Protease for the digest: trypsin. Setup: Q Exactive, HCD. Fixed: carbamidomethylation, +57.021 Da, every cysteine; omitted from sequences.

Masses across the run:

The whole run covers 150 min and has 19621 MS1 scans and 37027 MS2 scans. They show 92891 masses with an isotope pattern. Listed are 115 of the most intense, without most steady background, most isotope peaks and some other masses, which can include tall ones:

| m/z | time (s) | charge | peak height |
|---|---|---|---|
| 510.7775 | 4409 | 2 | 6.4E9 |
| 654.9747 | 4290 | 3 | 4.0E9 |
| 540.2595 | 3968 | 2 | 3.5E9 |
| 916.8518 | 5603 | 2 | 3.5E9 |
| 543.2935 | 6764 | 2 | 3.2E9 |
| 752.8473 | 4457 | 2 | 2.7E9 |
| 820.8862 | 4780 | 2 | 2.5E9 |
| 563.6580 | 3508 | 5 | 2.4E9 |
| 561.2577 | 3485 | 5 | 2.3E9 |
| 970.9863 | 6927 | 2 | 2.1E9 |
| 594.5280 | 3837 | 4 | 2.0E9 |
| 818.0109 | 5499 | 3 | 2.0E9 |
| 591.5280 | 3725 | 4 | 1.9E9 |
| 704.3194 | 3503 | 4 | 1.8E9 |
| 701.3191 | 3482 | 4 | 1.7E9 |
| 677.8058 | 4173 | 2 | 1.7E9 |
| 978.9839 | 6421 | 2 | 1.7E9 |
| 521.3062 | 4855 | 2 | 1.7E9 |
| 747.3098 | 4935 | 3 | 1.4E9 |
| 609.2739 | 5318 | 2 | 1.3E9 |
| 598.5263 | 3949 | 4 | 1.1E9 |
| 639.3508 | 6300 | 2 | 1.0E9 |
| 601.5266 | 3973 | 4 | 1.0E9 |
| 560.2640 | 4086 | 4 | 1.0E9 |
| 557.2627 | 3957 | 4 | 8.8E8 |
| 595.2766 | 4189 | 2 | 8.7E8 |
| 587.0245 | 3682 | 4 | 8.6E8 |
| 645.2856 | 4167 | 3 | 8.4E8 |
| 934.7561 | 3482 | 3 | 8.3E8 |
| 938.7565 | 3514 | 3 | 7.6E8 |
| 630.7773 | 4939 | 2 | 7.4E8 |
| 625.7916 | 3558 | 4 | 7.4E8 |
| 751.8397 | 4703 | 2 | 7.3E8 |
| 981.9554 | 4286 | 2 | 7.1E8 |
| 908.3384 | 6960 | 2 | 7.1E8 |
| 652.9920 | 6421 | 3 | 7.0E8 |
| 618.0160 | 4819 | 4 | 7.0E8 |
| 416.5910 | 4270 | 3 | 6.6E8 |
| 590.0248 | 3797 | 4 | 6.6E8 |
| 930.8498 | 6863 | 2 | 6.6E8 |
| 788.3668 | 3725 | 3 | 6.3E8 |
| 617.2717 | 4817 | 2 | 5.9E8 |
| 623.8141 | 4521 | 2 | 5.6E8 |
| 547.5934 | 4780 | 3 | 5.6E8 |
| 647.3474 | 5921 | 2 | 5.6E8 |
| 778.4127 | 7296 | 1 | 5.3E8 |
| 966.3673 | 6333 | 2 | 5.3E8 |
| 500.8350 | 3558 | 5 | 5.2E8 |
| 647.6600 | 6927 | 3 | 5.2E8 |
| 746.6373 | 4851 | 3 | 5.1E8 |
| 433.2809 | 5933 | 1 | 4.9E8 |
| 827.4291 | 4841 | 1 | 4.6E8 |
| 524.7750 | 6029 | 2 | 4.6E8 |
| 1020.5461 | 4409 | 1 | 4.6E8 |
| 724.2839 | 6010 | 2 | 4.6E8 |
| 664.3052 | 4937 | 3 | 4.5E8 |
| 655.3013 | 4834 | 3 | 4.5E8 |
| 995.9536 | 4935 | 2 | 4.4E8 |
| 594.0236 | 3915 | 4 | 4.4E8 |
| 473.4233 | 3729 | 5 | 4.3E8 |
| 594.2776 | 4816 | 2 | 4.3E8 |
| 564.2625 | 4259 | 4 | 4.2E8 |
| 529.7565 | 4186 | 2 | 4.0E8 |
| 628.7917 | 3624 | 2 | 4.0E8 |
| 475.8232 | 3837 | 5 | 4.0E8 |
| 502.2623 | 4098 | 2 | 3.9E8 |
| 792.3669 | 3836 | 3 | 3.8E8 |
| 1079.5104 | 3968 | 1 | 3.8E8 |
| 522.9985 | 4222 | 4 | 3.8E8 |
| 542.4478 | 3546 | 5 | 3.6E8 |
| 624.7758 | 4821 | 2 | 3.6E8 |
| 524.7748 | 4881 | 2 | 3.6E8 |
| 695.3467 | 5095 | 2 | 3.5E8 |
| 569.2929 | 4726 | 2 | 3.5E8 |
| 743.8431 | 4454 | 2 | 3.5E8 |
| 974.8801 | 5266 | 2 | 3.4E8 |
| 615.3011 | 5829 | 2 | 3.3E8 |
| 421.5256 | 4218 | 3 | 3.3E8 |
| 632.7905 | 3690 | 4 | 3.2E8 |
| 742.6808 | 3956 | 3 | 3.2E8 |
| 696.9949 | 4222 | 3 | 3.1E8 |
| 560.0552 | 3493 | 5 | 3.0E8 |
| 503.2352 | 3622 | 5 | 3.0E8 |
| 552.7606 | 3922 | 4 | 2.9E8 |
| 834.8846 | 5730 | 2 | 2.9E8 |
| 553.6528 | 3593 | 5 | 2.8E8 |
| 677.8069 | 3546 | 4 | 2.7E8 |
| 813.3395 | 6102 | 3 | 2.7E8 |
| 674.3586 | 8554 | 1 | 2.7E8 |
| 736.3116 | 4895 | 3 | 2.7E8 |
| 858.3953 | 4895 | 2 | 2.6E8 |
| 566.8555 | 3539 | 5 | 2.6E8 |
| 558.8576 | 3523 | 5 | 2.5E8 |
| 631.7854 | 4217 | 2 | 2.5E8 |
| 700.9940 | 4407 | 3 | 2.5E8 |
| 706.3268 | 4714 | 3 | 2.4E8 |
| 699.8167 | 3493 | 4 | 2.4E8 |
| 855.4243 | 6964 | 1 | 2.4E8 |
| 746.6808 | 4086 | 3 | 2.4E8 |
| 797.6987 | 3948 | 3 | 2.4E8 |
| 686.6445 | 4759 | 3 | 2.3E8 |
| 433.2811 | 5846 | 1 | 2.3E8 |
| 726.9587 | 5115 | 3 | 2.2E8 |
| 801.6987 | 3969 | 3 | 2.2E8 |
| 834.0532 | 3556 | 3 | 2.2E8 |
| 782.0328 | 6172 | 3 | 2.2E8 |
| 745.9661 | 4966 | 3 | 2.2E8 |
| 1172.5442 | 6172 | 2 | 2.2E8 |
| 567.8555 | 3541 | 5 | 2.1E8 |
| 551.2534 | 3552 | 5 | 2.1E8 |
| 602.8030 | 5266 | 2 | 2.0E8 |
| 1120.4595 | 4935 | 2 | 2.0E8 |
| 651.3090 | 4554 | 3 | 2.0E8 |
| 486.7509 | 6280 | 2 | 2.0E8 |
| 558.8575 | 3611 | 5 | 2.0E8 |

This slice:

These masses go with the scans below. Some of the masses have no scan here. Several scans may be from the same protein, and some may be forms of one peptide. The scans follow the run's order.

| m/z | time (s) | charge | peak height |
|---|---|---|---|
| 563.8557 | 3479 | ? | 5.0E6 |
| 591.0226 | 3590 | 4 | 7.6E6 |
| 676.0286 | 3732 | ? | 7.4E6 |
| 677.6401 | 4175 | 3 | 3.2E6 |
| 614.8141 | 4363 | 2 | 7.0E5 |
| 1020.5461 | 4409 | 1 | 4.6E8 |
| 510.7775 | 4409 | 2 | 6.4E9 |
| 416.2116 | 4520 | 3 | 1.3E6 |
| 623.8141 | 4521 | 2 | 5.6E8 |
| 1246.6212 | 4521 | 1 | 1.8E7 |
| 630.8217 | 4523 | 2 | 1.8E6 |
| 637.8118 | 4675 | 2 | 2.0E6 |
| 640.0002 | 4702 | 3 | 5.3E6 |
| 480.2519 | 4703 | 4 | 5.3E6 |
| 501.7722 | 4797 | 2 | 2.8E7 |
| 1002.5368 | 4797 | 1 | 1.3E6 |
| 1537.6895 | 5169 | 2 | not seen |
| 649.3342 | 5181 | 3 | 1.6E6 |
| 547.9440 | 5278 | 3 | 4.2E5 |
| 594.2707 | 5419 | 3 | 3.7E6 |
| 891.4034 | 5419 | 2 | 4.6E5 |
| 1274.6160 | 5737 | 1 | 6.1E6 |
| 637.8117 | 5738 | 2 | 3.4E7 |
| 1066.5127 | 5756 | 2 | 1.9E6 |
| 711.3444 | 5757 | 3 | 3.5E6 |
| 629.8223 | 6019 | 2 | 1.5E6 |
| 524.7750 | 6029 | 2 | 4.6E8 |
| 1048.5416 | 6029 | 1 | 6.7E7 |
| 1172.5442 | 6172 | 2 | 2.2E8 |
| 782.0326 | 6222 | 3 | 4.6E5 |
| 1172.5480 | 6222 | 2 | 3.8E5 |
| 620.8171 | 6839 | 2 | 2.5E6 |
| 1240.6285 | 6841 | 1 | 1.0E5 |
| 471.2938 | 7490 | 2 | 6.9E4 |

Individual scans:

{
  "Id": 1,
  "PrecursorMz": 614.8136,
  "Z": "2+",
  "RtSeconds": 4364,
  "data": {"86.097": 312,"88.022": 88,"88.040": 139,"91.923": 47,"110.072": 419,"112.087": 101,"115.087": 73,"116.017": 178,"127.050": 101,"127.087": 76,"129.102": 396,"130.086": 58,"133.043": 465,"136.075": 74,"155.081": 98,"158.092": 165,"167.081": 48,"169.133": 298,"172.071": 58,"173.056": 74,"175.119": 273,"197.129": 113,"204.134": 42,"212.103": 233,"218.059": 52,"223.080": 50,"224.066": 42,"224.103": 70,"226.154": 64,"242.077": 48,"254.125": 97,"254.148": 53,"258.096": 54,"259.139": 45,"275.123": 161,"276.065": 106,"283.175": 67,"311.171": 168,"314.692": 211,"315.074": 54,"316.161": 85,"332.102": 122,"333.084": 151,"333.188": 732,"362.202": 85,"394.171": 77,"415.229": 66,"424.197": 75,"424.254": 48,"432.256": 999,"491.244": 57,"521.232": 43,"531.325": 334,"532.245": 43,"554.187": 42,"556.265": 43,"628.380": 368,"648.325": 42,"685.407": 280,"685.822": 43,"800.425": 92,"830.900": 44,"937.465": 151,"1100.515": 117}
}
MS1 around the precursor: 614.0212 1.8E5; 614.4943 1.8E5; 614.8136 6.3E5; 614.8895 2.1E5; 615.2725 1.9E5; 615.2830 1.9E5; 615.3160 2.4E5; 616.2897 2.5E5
Assignments:
mz,ion
204.134,y2+ +GK
362.202,y4+ +GT
491.244,y5+ +E
937.465,y9+
1100.515,y10+ +Y
129.102,y1-H2O+
130.086,y1-NH3+
86.097,imm(L/I)
136.075,imm(Y)
Putative peptide: KYGFEIEGTGK
Confidence: fairly confident
Could also be: none

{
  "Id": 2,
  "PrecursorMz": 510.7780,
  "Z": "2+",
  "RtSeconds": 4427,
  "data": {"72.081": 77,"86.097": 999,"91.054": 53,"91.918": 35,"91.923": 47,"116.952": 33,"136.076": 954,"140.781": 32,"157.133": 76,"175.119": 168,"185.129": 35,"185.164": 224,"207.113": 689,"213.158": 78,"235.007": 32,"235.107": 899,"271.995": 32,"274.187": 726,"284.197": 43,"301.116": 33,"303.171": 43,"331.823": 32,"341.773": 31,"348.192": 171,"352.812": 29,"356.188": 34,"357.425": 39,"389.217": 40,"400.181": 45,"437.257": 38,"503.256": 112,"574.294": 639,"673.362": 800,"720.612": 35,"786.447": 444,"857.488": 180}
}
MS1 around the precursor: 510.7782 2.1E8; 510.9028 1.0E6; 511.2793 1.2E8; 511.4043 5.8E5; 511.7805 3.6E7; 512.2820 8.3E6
Assignments:
mz,ion
175.119,y1+ +R
274.187,y2+ +V
389.217,y3+ +D
503.256,y4+ +N
574.294,y5+ +A
673.362,y6+ +V
786.447,y7+ +I
857.488,y8+ +A
235.107,b2+ +YA
348.192,b3+ +I
207.113,a2+
157.133,AI-CO internal
185.129,AI internal
185.164,IV-CO internal
213.158,IV internal
284.197,AIV internal
301.116,AND internal
400.181,VAND internal
72.081,imm(V)
86.097,imm(L/I)
136.076,imm(Y)
Putative peptide: YAIVANDVR
Confidence: confident
Could also be: none

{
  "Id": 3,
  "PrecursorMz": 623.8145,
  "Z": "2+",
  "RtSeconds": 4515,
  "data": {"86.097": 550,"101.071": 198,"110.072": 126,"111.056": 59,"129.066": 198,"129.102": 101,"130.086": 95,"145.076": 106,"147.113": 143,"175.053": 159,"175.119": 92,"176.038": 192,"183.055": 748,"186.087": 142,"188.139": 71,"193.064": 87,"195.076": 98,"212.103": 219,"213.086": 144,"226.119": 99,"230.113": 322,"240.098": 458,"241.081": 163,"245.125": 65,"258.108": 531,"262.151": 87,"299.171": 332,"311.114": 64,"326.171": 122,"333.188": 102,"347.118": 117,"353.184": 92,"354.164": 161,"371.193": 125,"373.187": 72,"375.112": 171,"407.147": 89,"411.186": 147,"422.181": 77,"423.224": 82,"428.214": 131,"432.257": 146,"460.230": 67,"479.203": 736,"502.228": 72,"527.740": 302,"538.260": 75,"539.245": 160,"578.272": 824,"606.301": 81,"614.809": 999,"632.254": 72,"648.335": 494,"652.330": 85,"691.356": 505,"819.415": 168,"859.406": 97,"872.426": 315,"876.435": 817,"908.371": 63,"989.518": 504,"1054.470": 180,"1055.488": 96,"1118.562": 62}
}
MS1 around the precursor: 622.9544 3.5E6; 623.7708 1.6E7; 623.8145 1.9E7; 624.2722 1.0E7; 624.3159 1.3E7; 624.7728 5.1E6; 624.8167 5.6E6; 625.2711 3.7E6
Assignments:
mz,ion
175.119,y1+ +R
262.151,y2+ +S
422.181,y3+ +C
479.203,y4+ +G
578.272,y5+ +V
691.356,y6+ +I
819.415,y7+ +Q
876.435,y8+ +G
989.518,y9+ +I
1118.562,y10+ +E
258.108,b2+ +QE
371.193,b3+ +I
428.214,b4+ +G
245.125,y2-NH3+
859.406,y8-NH3+
240.098,b2-H2O+
241.081,b2-NH3+
353.184,b3-H2O+
354.164,b3-NH3+
411.186,b4-NH3+
538.260,b5-H2O+
539.245,b5-NH3+
652.330,b6-NH3+
1055.488,b10-NH3+
101.071,a1+
230.113,a2+
614.809,precursor-H2O++
186.087,GQ internal
299.171,IGQ internal
86.097,imm(L/I)
Putative peptide: QEIGQIVGCSR
Confidence: confident
Could also be: none

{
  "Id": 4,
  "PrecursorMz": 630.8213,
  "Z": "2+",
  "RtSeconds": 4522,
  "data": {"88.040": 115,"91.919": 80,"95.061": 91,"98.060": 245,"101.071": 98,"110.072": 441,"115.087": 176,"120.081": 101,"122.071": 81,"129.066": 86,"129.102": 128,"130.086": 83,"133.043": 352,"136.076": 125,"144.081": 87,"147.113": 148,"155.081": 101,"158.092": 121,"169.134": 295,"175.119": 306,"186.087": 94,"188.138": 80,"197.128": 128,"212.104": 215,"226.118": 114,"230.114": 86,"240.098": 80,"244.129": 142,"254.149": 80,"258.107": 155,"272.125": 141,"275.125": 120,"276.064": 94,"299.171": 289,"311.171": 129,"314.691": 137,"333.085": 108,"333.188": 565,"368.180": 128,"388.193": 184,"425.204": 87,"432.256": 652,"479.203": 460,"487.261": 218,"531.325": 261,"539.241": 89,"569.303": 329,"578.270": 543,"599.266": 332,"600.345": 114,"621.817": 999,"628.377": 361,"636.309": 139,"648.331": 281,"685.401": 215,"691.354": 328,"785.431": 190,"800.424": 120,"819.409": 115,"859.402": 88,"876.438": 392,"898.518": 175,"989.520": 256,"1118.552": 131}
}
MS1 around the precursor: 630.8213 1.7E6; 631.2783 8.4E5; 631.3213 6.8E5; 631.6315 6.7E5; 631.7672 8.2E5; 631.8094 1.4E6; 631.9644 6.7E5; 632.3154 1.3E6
Against scan 3, this peptide measures about 14.01 Da heavier. Recurring here: that scan's y1+, y4+, y5+, y6+, y7+, y8+ and y9+. Shifted by that mass: scan 3's b2+ to 272.125.
Assignments:
mz,ion
175.119,y1+ +R
479.203,y4+ +GCS
578.270,y5+ +V
691.354,y6+ +I
819.409,y7+ +Q
876.438,y8+ +G
989.520,y9+ +I
272.125,b2+ +QE[Methyl]
158.092,y1-NH3+
859.402,y8-NH3+
368.180,b3-NH3+
425.204,b4-NH3+
101.071,a1+
244.129,a2+
621.817,precursor-H2O++
299.171,IGQ internal
133.043,imm(C(cam))
Putative peptide: QE[Methyl]IGQIVGCSR
Confidence: fairly confident
Could also be: none

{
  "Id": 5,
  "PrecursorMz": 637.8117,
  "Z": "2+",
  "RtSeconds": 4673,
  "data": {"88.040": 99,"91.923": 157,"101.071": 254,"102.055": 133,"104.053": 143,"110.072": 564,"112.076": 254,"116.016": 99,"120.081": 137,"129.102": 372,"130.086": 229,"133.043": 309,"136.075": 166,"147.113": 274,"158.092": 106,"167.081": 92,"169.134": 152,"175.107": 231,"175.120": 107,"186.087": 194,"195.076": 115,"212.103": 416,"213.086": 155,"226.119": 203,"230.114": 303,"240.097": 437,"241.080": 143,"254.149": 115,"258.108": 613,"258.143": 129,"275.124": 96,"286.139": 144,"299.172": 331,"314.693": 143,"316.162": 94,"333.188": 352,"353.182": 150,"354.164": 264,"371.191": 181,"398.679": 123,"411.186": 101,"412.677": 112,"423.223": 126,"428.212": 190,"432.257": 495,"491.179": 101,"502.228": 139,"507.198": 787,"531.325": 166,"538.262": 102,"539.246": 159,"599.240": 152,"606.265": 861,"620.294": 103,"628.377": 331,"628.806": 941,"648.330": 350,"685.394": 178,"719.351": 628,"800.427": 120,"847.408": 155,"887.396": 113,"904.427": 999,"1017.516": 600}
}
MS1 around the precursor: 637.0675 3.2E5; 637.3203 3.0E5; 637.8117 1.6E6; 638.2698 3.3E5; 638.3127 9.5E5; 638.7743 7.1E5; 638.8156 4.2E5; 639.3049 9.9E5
Against scan 3, the neutral mass is about 27.99 Da heavier. Recurring here: that scan's b2+, b3+, b4+ and y1+. Shifted by that mass: that scan's y4+ to 507.198, y5+ to 606.265, y6+ to 719.351, y7+ to 847.408, y8+ to 904.427.
Assignments:
mz,ion
175.120,y1+ +R
507.198,y4+ +GCS[Formyl]
606.265,y5+ +V
719.351,y6+ +I
847.408,y7+ +Q
904.427,y8+ +G
1017.516,y9+ +I
258.108,b2+ +QE
371.191,b3+ +I
428.212,b4+ +G
158.092,y1-NH3+
887.396,y8-NH3+
240.097,b2-H2O+
241.080,b2-NH3+
353.182,b3-H2O+
354.164,b3-NH3+
411.186,b4-NH3+
538.262,b5-H2O+
539.246,b5-NH3+
101.071,a1+
230.114,a2+
628.806,precursor-H2O++
186.087,GQ internal
299.172,IGQ internal
102.055,imm(E)
133.043,imm(C(cam))
Putative peptide: QEIGQIVGCS[Formyl]R
Confidence: fairly confident
Could also be: none

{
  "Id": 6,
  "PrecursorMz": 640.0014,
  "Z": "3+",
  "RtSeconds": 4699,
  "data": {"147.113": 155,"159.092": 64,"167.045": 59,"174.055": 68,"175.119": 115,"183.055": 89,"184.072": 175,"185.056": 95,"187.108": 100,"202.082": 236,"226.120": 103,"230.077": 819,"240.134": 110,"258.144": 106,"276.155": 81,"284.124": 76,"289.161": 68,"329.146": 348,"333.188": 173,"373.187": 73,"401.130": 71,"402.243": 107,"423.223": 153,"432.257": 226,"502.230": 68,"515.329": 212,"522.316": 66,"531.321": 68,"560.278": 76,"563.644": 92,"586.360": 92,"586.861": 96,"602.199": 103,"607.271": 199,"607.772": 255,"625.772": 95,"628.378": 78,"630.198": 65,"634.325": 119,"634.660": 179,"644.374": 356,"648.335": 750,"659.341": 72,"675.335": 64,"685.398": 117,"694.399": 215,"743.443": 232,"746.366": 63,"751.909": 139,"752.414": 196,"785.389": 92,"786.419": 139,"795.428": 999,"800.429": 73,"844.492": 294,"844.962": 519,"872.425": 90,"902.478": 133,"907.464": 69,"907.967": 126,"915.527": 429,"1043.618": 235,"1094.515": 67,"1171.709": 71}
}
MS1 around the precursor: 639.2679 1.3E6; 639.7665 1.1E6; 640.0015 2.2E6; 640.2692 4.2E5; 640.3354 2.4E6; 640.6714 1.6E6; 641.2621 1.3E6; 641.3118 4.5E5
Assignments:
mz,ion
175.119,y1+ +R
289.161,y2+ +N
402.243,y3+ +L
515.329,y4+ +L
644.374,y5+ +E
694.399,y12++
751.909,y13++ +D
795.428,y14++ +S
844.962,y15++ +V
563.644,y15+++
902.478,y16++ +D
230.077,b2+ +ND
329.146,b3+ +V
685.398,y12-H2O++
786.419,y14-H2O++
202.082,a2+
634.325,precursor-NH3+++
187.108,VS internal
634.660,precursor-NH3+++ 13C
752.414,y13++ 13C
Putative peptide: NDVSDSDKKATIELLNR
Confidence: confident
Could also be: none

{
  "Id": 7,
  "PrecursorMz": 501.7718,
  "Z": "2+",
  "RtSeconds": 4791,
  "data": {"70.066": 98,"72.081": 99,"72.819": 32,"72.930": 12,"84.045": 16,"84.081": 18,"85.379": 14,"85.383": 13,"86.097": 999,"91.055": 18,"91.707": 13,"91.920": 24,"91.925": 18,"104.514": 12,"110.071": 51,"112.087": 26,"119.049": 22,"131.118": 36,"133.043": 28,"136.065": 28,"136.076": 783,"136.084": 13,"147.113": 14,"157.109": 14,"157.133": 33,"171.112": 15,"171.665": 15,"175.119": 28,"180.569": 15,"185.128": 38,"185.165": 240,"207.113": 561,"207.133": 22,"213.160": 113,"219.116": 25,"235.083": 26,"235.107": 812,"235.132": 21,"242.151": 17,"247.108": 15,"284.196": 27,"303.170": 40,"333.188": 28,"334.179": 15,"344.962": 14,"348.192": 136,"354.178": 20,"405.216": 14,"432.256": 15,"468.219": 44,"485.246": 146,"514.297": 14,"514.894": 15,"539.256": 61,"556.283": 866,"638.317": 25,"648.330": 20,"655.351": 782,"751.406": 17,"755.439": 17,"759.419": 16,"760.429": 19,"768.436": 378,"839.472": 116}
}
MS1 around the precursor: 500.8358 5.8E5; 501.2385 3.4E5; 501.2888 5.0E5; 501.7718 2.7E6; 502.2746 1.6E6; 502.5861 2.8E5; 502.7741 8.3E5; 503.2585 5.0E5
Relative to scan 2, this peptide measures about 18.01 Da lighter. The peaks in common include that scan's b2+, b3+ and y1+. Shifted by that mass: scan 2's y4+ to 485.246, y5+ to 556.283, y6+ to 655.351, y7+ to 768.436, y8+ to 839.472.
Assignments:
mz,ion
175.119,y1+ +R
485.246,y4+ +ND[Dehydrated]V
556.283,y5+ +A
655.351,y6+ +V
768.436,y7+ +I
839.472,y8+ +A
235.107,b2+ +YA
348.192,b3+ +I
157.109,y1-H2O+
354.178,y3-NH3+
468.219,y4-NH3+
539.256,y5-NH3+
751.406,y7-NH3+
207.113,a2+
157.133,AI-CO internal
171.112,VA internal
185.128,AI internal
185.165,IV-CO internal
213.160,IV internal
284.196,AIV internal
72.081,imm(V)
86.097,imm(L/I)
112.087,imm(R-NH3)
136.076,imm(Y)
Putative peptide: YAIVAND[Dehydrated]VR
Confidence: fairly confident
Could also be: none

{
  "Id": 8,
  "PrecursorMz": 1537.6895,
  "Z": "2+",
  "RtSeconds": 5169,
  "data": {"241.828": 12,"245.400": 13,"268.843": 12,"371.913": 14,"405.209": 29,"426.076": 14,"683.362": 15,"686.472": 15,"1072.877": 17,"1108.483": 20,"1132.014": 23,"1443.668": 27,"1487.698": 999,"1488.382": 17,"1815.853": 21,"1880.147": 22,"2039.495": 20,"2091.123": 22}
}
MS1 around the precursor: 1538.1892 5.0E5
Assignments: no ion series assigned
Putative peptide: unknown

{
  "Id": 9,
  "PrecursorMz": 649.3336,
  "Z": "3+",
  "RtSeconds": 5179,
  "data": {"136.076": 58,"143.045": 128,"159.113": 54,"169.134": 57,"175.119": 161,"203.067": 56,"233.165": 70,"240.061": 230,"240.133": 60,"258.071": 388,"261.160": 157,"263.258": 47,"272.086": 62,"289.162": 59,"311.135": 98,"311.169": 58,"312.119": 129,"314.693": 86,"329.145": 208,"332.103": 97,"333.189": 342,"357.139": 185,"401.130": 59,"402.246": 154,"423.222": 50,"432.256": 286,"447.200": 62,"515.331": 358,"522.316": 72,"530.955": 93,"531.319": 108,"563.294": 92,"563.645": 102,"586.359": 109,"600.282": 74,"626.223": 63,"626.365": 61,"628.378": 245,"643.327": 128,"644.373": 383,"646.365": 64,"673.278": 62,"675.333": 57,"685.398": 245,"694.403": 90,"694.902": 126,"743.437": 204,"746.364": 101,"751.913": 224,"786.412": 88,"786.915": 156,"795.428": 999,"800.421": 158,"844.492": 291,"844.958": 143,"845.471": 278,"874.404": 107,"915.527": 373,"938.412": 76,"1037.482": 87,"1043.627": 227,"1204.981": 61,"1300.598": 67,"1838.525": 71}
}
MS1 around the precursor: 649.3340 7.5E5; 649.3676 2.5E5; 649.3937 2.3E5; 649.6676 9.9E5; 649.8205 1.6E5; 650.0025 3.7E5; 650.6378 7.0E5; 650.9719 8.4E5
Relative to scan 6, the neutral mass is about 28.00 Da heavier. Shared peaks include scan 6's y3+, y4+, y5+, y12++, y13++, y14++, y15++ and y15+++. Moved by the same mass: that scan's b2+ to 258.071, b3+ to 357.139.
Assignments:
mz,ion
175.119,y1+ +R
289.162,y2+ +N
402.246,y3+ +L
515.331,y4+ +L
644.373,y5+ +E
694.403,y12++
751.913,y13++ +D
795.428,y14++ +S
844.958,y15++ +V
563.645,y15+++
143.045,b1+ +[Formyl]-N
258.071,b2+ +D
357.139,b3+ +V
626.365,y5-H2O+
685.398,y12-H2O++
786.915,y14-NH3++
240.061,b2-H2O+
329.145,a3+
643.327,precursor-H2O+++
203.067,SD internal
694.902,y12++ 13C
Putative peptide: [Formyl]-NDVSDSDKKATIELLNR
Confidence: fairly confident
Could also be: none

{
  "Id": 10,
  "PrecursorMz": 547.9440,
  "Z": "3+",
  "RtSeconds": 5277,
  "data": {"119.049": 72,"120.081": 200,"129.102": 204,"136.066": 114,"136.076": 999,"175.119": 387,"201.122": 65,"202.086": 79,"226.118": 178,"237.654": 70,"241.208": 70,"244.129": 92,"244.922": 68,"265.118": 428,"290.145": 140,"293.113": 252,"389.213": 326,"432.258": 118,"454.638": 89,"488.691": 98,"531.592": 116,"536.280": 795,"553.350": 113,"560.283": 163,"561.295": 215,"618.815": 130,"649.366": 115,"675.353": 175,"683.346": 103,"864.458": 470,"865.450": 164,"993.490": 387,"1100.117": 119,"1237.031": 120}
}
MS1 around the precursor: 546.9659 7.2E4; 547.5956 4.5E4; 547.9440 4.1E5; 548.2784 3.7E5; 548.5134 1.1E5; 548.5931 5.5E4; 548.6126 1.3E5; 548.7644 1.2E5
Assignments:
mz,ion
175.119,y1+ +R
290.145,y2+ +D
389.213,y3+ +V
536.280,y4+ +F
649.366,y5+ +L
993.490,y9+
561.295,y10++ +K
618.815,y11++ +D
675.353,y12++ +I
293.113,b2+ +YE
265.118,a2+
244.129,DK internal
120.081,imm(F)
136.076,imm(Y)
Putative peptide: YEIDKDTGALFVDR
Confidence: confident
Could also be: none

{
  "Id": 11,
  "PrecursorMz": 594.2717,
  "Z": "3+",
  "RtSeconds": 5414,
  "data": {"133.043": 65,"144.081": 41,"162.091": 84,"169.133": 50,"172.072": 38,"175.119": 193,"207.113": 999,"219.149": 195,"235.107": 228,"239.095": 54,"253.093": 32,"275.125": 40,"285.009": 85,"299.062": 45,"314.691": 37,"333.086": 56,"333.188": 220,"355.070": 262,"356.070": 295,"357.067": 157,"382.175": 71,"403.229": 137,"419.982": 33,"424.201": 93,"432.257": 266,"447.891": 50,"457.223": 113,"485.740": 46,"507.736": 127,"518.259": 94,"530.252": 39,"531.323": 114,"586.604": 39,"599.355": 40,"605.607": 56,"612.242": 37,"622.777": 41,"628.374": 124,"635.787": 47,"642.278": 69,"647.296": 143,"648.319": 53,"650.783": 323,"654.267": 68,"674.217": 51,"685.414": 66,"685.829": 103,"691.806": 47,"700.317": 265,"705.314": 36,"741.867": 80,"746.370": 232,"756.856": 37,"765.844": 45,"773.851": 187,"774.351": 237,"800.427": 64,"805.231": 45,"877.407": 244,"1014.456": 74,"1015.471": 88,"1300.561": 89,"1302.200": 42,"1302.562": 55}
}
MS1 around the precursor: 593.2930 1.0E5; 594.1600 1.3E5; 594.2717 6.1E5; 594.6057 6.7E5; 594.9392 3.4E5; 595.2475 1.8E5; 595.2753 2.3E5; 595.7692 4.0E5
Assignments:
mz,ion
175.119,y1+ +R
403.229,y3+ +VE
518.259,y4+ +D
647.296,y5+ +E
746.370,y6+ +V
877.407,y7+ +M
1014.456,y8+ +H
507.736,y8++
1300.561,y11+ +GNN[Deamidated]
650.783,y11++
700.317,y12++ +V
773.851,y13++ +F
235.107,b2+ +SF
382.175,b3+ +F
642.278,y11-NH3++
691.806,y12-NH3++
207.113,a2+
172.072,GN internal
253.093,N[Deamidated]H internal
774.351,y13++ 13C
Putative peptide: SFFVGNN[Deamidated]HMVEDVER
Confidence: tentative
Could also be: SFFVGN[Deamidated]NHMVEDVER [tentative]
The site of the modification is ambiguous.

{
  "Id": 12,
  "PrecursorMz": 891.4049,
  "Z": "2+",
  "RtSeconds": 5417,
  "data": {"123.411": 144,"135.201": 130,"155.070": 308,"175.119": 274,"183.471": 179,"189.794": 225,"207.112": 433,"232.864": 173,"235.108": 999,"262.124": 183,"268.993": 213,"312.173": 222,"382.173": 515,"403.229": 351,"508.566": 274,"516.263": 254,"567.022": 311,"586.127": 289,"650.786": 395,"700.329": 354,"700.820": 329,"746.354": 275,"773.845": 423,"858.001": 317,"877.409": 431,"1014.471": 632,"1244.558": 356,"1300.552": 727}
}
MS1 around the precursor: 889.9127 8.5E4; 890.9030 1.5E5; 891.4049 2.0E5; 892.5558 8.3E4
Assignments:
mz,ion
175.119,y1+ +R
403.229,y3+ +VE
746.354,y6+ +VED
877.409,y7+ +M
1014.471,y8+ +H
1300.552,y11+ +GNN[Deamidated]
650.786,y11++
700.329,y12++ +V
773.845,y13++ +F
235.108,b2+ +SF
382.173,b3+ +F
207.112,a2+
Putative peptide: SFFVGNN[Deamidated]HMVEDVER with an M+1 precursor
Confidence: tentative
Could also be: SFFVGN[Deamidated]NHMVEDVER with an M+1 precursor [doubtful]

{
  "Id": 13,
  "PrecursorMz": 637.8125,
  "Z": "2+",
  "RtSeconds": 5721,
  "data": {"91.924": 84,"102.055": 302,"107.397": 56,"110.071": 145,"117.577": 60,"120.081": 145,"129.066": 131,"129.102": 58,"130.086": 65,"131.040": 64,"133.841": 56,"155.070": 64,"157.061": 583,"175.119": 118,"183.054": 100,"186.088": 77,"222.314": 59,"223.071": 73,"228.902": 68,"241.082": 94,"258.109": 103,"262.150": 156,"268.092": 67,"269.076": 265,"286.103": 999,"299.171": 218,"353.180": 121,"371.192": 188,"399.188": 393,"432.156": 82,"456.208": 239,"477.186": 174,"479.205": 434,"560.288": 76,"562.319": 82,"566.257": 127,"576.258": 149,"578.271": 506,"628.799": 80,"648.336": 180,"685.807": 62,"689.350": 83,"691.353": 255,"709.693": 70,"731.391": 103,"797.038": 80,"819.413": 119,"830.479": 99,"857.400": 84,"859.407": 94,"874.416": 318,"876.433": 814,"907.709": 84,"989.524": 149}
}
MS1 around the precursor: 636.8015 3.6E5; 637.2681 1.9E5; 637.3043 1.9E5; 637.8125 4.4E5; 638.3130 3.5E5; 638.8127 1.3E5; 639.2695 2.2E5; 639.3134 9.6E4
Against scan 3, this peptide measures about 28.00 Da heavier. Shared peaks include that scan's y1+, y2+, y4+, y5+, y6+, y7+, y8+ and y9+. Shifted by that mass: scan 3's b2+ to 286.103, b3+ to 399.188, b4+ to 456.208.
Assignments:
mz,ion
175.119,y1+ +R
262.150,y2+ +S
479.205,y4+ +GC
578.271,y5+ +V
691.353,y6+ +I
819.413,y7+ +Q
876.433,y8+ +G
989.524,y9+ +I
157.061,b1+ +[Formyl]-Q
286.103,b2+ +E
399.188,b3+ +I
456.208,b4+ +G
859.407,y8-NH3+
268.092,b2-H2O+
269.076,b2-NH3+
566.257,b5-H2O+
129.066,a1+
258.109,a2+
371.192,a3+
186.088,GQ internal
299.171,IGQ internal
102.055,imm(E)
Putative peptide: [Formyl]-QEIGQIVGCSR
Confidence: fairly confident
Could also be: none

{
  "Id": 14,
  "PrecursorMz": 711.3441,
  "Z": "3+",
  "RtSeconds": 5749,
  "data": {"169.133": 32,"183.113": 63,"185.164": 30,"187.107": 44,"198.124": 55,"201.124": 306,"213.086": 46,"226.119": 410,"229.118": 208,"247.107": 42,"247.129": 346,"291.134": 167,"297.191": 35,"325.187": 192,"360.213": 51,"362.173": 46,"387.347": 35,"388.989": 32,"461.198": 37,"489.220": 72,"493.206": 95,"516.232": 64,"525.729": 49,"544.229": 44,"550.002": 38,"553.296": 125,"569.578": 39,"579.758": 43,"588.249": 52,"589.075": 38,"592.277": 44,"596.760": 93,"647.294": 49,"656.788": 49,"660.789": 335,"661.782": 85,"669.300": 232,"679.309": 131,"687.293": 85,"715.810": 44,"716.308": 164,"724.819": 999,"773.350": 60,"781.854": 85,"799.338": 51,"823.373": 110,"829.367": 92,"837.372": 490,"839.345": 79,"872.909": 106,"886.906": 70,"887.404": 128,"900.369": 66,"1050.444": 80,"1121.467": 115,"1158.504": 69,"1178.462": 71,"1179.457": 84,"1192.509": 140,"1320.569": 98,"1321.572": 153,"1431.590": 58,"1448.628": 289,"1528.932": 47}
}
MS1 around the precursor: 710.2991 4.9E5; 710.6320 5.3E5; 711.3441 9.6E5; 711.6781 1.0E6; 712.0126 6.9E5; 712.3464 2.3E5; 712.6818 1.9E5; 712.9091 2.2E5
Assignments:
mz,ion
247.129,y2+ +DI
360.213,y3+ +L
291.134,b2+ +[Formyl]-VY
362.173,b3+ +A
799.338,b7+
1050.444,b9+ +NH
525.729,b9++
1121.467,b10+ +A
1192.509,b11+ +A
596.760,b11++
1320.569,b12+ +Q
660.789,b12++
1448.628,b13+ +Q
724.819,b13++
773.350,b14++ +P
837.372,b15++ +Q
886.906,b16++ +V
229.118,y2-H2O+
588.249,b11-NH3++
1431.590,b13-NH3+
715.810,b13-H2O++
716.308,b13-NH3++
198.124,QP-CO internal
226.119,QP internal
325.187,PQV internal
553.296,PQVLD internal
887.404,b16++ 13C
1321.572,b12+ 13C
Putative peptide: [Formyl]-VYAGNEHNHAAQQPQVLDI
Confidence: leaning
Could also be: none

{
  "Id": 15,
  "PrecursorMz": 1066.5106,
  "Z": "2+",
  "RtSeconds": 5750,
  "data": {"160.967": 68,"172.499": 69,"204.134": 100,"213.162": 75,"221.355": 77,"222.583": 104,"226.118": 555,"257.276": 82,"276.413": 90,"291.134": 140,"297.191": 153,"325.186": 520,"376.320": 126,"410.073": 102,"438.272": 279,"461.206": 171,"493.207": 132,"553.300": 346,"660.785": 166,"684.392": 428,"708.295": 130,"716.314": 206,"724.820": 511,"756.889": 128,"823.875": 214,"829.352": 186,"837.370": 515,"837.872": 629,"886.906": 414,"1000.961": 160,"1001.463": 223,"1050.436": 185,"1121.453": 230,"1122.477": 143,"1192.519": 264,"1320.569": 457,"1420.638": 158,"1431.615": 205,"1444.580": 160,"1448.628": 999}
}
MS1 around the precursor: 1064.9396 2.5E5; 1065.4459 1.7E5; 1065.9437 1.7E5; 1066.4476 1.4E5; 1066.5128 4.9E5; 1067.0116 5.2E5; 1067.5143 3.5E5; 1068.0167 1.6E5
Assignments:
mz,ion
684.392,y6+
291.134,b2+ +[Formyl]-VY
1050.436,b9+
1192.519,b11+ +AA
1320.569,b12+ +Q
660.785,b12++
1448.628,b13+ +Q
724.820,b13++
837.370,b15++ +PQ
886.906,b16++ +V
1000.961,b18++ +LD
1420.638,a13+
226.118,QP internal
325.186,PQV internal
438.272,PQVL internal
553.300,PQVLD internal
837.872,b15++ 13C
1001.463,b18++ 13C
Putative peptide: [Formyl]-VYAGNEHNHAAQQPQVLDI
Confidence: doubtful
Could also be: none

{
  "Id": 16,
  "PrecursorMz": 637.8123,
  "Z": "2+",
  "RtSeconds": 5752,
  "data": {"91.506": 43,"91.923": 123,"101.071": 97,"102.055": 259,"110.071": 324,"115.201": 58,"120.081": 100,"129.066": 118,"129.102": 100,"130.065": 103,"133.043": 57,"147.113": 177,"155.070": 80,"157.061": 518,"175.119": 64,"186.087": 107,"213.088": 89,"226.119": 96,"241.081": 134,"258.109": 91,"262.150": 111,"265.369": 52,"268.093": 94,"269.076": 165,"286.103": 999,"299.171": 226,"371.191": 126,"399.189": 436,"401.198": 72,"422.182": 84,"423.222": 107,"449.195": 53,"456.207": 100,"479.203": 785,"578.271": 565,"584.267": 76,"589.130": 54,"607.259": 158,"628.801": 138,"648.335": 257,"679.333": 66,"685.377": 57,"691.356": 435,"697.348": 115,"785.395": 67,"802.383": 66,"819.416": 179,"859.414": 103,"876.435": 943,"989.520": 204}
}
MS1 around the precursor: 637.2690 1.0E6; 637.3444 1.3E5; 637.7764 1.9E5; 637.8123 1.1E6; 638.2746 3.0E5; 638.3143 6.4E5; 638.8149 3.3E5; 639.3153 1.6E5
Same precursor as scan 13. Recurring here: scan 13's y1+, y2+, y4+, y5+, y6+, y7+, y8+ and y9+.
Assignments:
mz,ion
175.119,y1+ +R
262.150,y2+ +S
422.182,y3+ +C
479.203,y4+ +G
578.271,y5+ +V
691.356,y6+ +I
819.416,y7+ +Q
876.435,y8+ +G
989.520,y9+ +I
157.061,b1+ +[Formyl]-Q
286.103,b2+ +E
399.189,b3+ +I
456.207,b4+ +G
584.267,b5+ +Q
697.348,b6+ +I
802.383,y7-NH3+
859.414,y8-NH3+
268.093,b2-H2O+
269.076,b2-NH3+
129.066,a1+
258.109,a2+
371.191,a3+
628.801,precursor-H2O++
186.087,GQ internal
299.171,IGQ internal
101.071,imm(Q)
102.055,imm(E)
133.043,imm(C(cam))
Putative peptide: [Formyl]-QEIGQIVGCSR
Confidence: fairly confident
Could also be: none

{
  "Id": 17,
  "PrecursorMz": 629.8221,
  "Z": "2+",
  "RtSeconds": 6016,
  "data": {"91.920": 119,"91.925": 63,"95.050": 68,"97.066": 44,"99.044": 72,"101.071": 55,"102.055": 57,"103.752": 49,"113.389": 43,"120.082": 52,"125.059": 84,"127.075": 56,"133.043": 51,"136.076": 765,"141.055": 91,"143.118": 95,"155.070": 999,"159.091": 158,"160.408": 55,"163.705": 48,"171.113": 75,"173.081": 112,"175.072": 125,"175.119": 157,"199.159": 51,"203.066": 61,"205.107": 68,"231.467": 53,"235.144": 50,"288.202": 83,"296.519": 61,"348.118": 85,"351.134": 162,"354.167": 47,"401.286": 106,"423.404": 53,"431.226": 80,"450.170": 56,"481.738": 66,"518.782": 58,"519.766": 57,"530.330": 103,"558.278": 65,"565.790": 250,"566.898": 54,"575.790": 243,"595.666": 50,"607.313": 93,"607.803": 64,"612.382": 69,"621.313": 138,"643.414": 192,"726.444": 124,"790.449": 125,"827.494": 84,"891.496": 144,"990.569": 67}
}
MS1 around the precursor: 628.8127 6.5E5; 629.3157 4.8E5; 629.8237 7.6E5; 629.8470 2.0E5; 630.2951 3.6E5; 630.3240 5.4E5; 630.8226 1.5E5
Assignments:
mz,ion
175.119,y1+ +R
288.202,y2+ +L
401.286,y3+ +I
530.330,y4+ +E
643.414,y5+ +L
790.449,y6+ +M[Oxidation]
891.496,y7+ +T
203.066,b2+ +DS
827.494,y7-CH4SO+
518.782,y8-H2O++
348.118,b3-H2O+
175.072,a2+
102.055,imm(E)
136.076,imm(Y)
Putative peptide: DSYTM[Oxidation]LEILR with an M+2 precursor
Confidence: fairly confident
Could also be: none

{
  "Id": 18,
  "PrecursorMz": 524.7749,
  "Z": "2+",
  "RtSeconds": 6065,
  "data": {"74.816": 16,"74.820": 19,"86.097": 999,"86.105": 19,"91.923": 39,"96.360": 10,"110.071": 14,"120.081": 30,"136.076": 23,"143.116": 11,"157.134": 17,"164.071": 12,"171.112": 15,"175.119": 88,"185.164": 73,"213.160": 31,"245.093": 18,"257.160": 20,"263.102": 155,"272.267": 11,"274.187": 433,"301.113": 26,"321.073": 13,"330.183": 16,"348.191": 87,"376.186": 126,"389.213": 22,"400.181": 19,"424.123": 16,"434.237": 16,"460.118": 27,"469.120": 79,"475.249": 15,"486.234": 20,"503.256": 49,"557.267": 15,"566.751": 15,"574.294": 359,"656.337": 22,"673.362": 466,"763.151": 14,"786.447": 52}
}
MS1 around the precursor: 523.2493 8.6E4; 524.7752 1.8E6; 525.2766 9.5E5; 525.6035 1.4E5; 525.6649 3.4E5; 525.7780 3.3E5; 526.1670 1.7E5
Against scan 2, the neutral mass is about 27.99 Da heavier. Shared peaks include that scan's y1+, y2+, y3+, y4+, y5+, y6+ and y7+. Moved by the same mass: scan 2's b2+ to 263.102, b3+ to 376.186.
Assignments:
mz,ion
175.119,y1+ +R
274.187,y2+ +V
389.213,y3+ +D
503.256,y4+ +N
574.294,y5+ +A
673.362,y6+ +V
786.447,y7+ +I
263.102,b2+ +[Formyl]-YA
376.186,b3+ +I
475.249,b4+ +V
257.160,y2-NH3+
486.234,y4-NH3+
557.267,y5-NH3+
656.337,y6-NH3+
245.093,b2-H2O+
164.071,a1+
348.191,a3+
171.112,VA internal
185.164,IV-CO internal
213.160,IV internal
301.113,AND internal
400.181,VAND internal
86.097,imm(L/I)
136.076,imm(Y)
Putative peptide: [Formyl]-YAIVANDVR
Confidence: fairly confident
Could also be: none

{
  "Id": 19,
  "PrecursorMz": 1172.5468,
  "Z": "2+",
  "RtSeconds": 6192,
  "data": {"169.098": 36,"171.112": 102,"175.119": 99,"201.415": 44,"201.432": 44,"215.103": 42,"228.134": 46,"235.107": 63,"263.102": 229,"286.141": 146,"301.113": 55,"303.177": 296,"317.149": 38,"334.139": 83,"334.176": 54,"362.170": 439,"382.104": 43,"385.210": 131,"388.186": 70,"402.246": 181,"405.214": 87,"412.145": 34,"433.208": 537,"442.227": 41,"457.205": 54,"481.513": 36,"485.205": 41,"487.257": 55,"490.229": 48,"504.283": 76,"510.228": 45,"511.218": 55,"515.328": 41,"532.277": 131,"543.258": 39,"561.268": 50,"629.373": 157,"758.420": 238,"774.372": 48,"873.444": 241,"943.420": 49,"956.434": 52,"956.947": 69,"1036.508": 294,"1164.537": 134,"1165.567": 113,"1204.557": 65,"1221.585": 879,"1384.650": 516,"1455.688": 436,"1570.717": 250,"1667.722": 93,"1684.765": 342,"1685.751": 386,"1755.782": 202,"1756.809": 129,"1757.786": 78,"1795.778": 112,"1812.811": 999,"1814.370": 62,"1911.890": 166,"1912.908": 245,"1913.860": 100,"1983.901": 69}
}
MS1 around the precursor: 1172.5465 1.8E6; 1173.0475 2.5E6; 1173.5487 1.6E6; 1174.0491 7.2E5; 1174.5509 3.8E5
Assignments: no ion series assigned
Putative peptide: unidentified

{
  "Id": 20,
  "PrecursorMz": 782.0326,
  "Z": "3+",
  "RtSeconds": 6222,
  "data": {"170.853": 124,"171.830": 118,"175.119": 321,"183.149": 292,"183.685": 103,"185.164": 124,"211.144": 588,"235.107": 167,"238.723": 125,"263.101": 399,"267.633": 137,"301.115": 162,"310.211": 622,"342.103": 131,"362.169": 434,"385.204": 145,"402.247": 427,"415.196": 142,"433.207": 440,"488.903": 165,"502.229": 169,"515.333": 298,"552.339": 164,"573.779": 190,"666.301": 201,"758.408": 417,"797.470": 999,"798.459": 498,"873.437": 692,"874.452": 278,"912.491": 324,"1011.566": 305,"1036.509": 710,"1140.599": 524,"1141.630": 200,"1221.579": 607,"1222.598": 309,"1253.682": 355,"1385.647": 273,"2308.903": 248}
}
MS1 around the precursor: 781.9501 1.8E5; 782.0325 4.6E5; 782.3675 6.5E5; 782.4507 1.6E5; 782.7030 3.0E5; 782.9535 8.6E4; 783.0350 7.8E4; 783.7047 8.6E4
Assignments: no ion series assigned
Putative peptide: no peptide assigned

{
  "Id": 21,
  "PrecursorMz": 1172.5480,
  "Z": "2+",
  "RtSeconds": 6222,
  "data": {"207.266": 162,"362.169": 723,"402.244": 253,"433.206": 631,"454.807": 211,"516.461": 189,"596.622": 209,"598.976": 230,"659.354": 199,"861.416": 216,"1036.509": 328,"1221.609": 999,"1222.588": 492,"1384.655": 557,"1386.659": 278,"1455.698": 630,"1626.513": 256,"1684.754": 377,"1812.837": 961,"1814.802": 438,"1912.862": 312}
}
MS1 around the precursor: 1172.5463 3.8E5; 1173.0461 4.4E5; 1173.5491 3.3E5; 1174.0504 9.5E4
Assignments: no ion series assigned
Putative peptide: no peptide assigned

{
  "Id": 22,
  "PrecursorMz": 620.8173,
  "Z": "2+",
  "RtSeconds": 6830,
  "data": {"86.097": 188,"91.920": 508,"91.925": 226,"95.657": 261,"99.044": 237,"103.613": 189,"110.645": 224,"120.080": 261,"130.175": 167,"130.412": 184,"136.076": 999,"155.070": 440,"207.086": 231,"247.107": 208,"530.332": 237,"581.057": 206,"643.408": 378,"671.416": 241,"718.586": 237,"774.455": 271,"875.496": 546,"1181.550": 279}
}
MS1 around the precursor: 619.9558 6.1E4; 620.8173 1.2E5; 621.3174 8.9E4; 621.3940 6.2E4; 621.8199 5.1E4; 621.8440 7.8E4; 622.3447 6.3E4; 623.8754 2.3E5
Assignments:
mz,ion
530.332,y4+
643.408,y5+ +L
774.455,y6+ +M
875.496,y7+ +T
86.097,imm(L/I)
136.076,imm(Y)
Putative peptide: DSYTMLEILR
Confidence: fairly confident
Could also be: none

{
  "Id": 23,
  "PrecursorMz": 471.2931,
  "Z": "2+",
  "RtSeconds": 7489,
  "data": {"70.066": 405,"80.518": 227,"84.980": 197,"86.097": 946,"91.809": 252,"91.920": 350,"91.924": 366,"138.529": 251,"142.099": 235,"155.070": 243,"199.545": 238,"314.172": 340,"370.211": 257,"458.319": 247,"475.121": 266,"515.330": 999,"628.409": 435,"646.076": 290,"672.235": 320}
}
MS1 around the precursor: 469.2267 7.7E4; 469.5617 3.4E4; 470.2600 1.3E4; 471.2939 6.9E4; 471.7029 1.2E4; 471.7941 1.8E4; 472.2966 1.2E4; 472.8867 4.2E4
Assignments:
mz,ion
515.330,y5+
628.409,y6+ +I
314.172,b3+ +DVV
86.097,imm(L/I)
Putative peptide: DVVIVGALR
Confidence: fairly confident
Could also be: none

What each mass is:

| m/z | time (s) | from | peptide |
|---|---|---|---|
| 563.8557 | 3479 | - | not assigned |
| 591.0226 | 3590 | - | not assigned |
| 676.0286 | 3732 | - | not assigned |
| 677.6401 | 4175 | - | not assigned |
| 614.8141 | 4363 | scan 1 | KYGFEIEGTGK |
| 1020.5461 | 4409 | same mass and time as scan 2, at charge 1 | YAIVANDVR |
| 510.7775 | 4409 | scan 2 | YAIVANDVR |
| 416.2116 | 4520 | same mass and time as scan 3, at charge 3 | QEIGQIVGCSR |
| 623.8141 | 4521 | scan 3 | QEIGQIVGCSR |
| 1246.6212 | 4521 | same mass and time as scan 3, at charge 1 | QEIGQIVGCSR |
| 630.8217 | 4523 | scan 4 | QE[Methyl]IGQIVGCSR |
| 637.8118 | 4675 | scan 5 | QEIGQIVGCS[Formyl]R |
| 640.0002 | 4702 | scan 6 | NDVSDSDKKATIELLNR |
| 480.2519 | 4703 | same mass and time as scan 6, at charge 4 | NDVSDSDKKATIELLNR |
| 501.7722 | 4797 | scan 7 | YAIVAND[Dehydrated]VR |
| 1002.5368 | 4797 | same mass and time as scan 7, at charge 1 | YAIVAND[Dehydrated]VR |
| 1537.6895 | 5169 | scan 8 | not assigned |
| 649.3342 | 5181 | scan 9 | [Formyl]-NDVSDSDKKATIELLNR |
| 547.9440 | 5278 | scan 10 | YEIDKDTGALFVDR |
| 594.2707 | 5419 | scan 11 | SFFVGNN[Deamidated]HMVEDVER (site uncertain) |
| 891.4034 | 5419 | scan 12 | SFFVGNN[Deamidated]HMVEDVER with an M+1 precursor (uncertain) |
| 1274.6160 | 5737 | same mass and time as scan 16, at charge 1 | [Formyl]-QEIGQIVGCSR |
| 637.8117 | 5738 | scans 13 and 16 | [Formyl]-QEIGQIVGCSR |
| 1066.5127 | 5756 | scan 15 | [Formyl]-VYAGNEHNHAAQQPQVLDI (only a guess) |
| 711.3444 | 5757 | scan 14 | [Formyl]-VYAGNEHNHAAQQPQVLDI (uncertain) |
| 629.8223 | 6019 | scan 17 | DSYTM[Oxidation]LEILR with an M+2 precursor |
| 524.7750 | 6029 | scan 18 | [Formyl]-YAIVANDVR |
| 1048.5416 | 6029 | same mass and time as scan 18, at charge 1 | [Formyl]-YAIVANDVR |
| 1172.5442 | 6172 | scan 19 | not assigned |
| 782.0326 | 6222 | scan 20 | not assigned |
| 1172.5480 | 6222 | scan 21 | not assigned |
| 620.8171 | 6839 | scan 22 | DSYTMLEILR |
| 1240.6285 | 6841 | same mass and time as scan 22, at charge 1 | DSYTMLEILR |
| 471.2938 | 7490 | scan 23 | DVVIVGALR |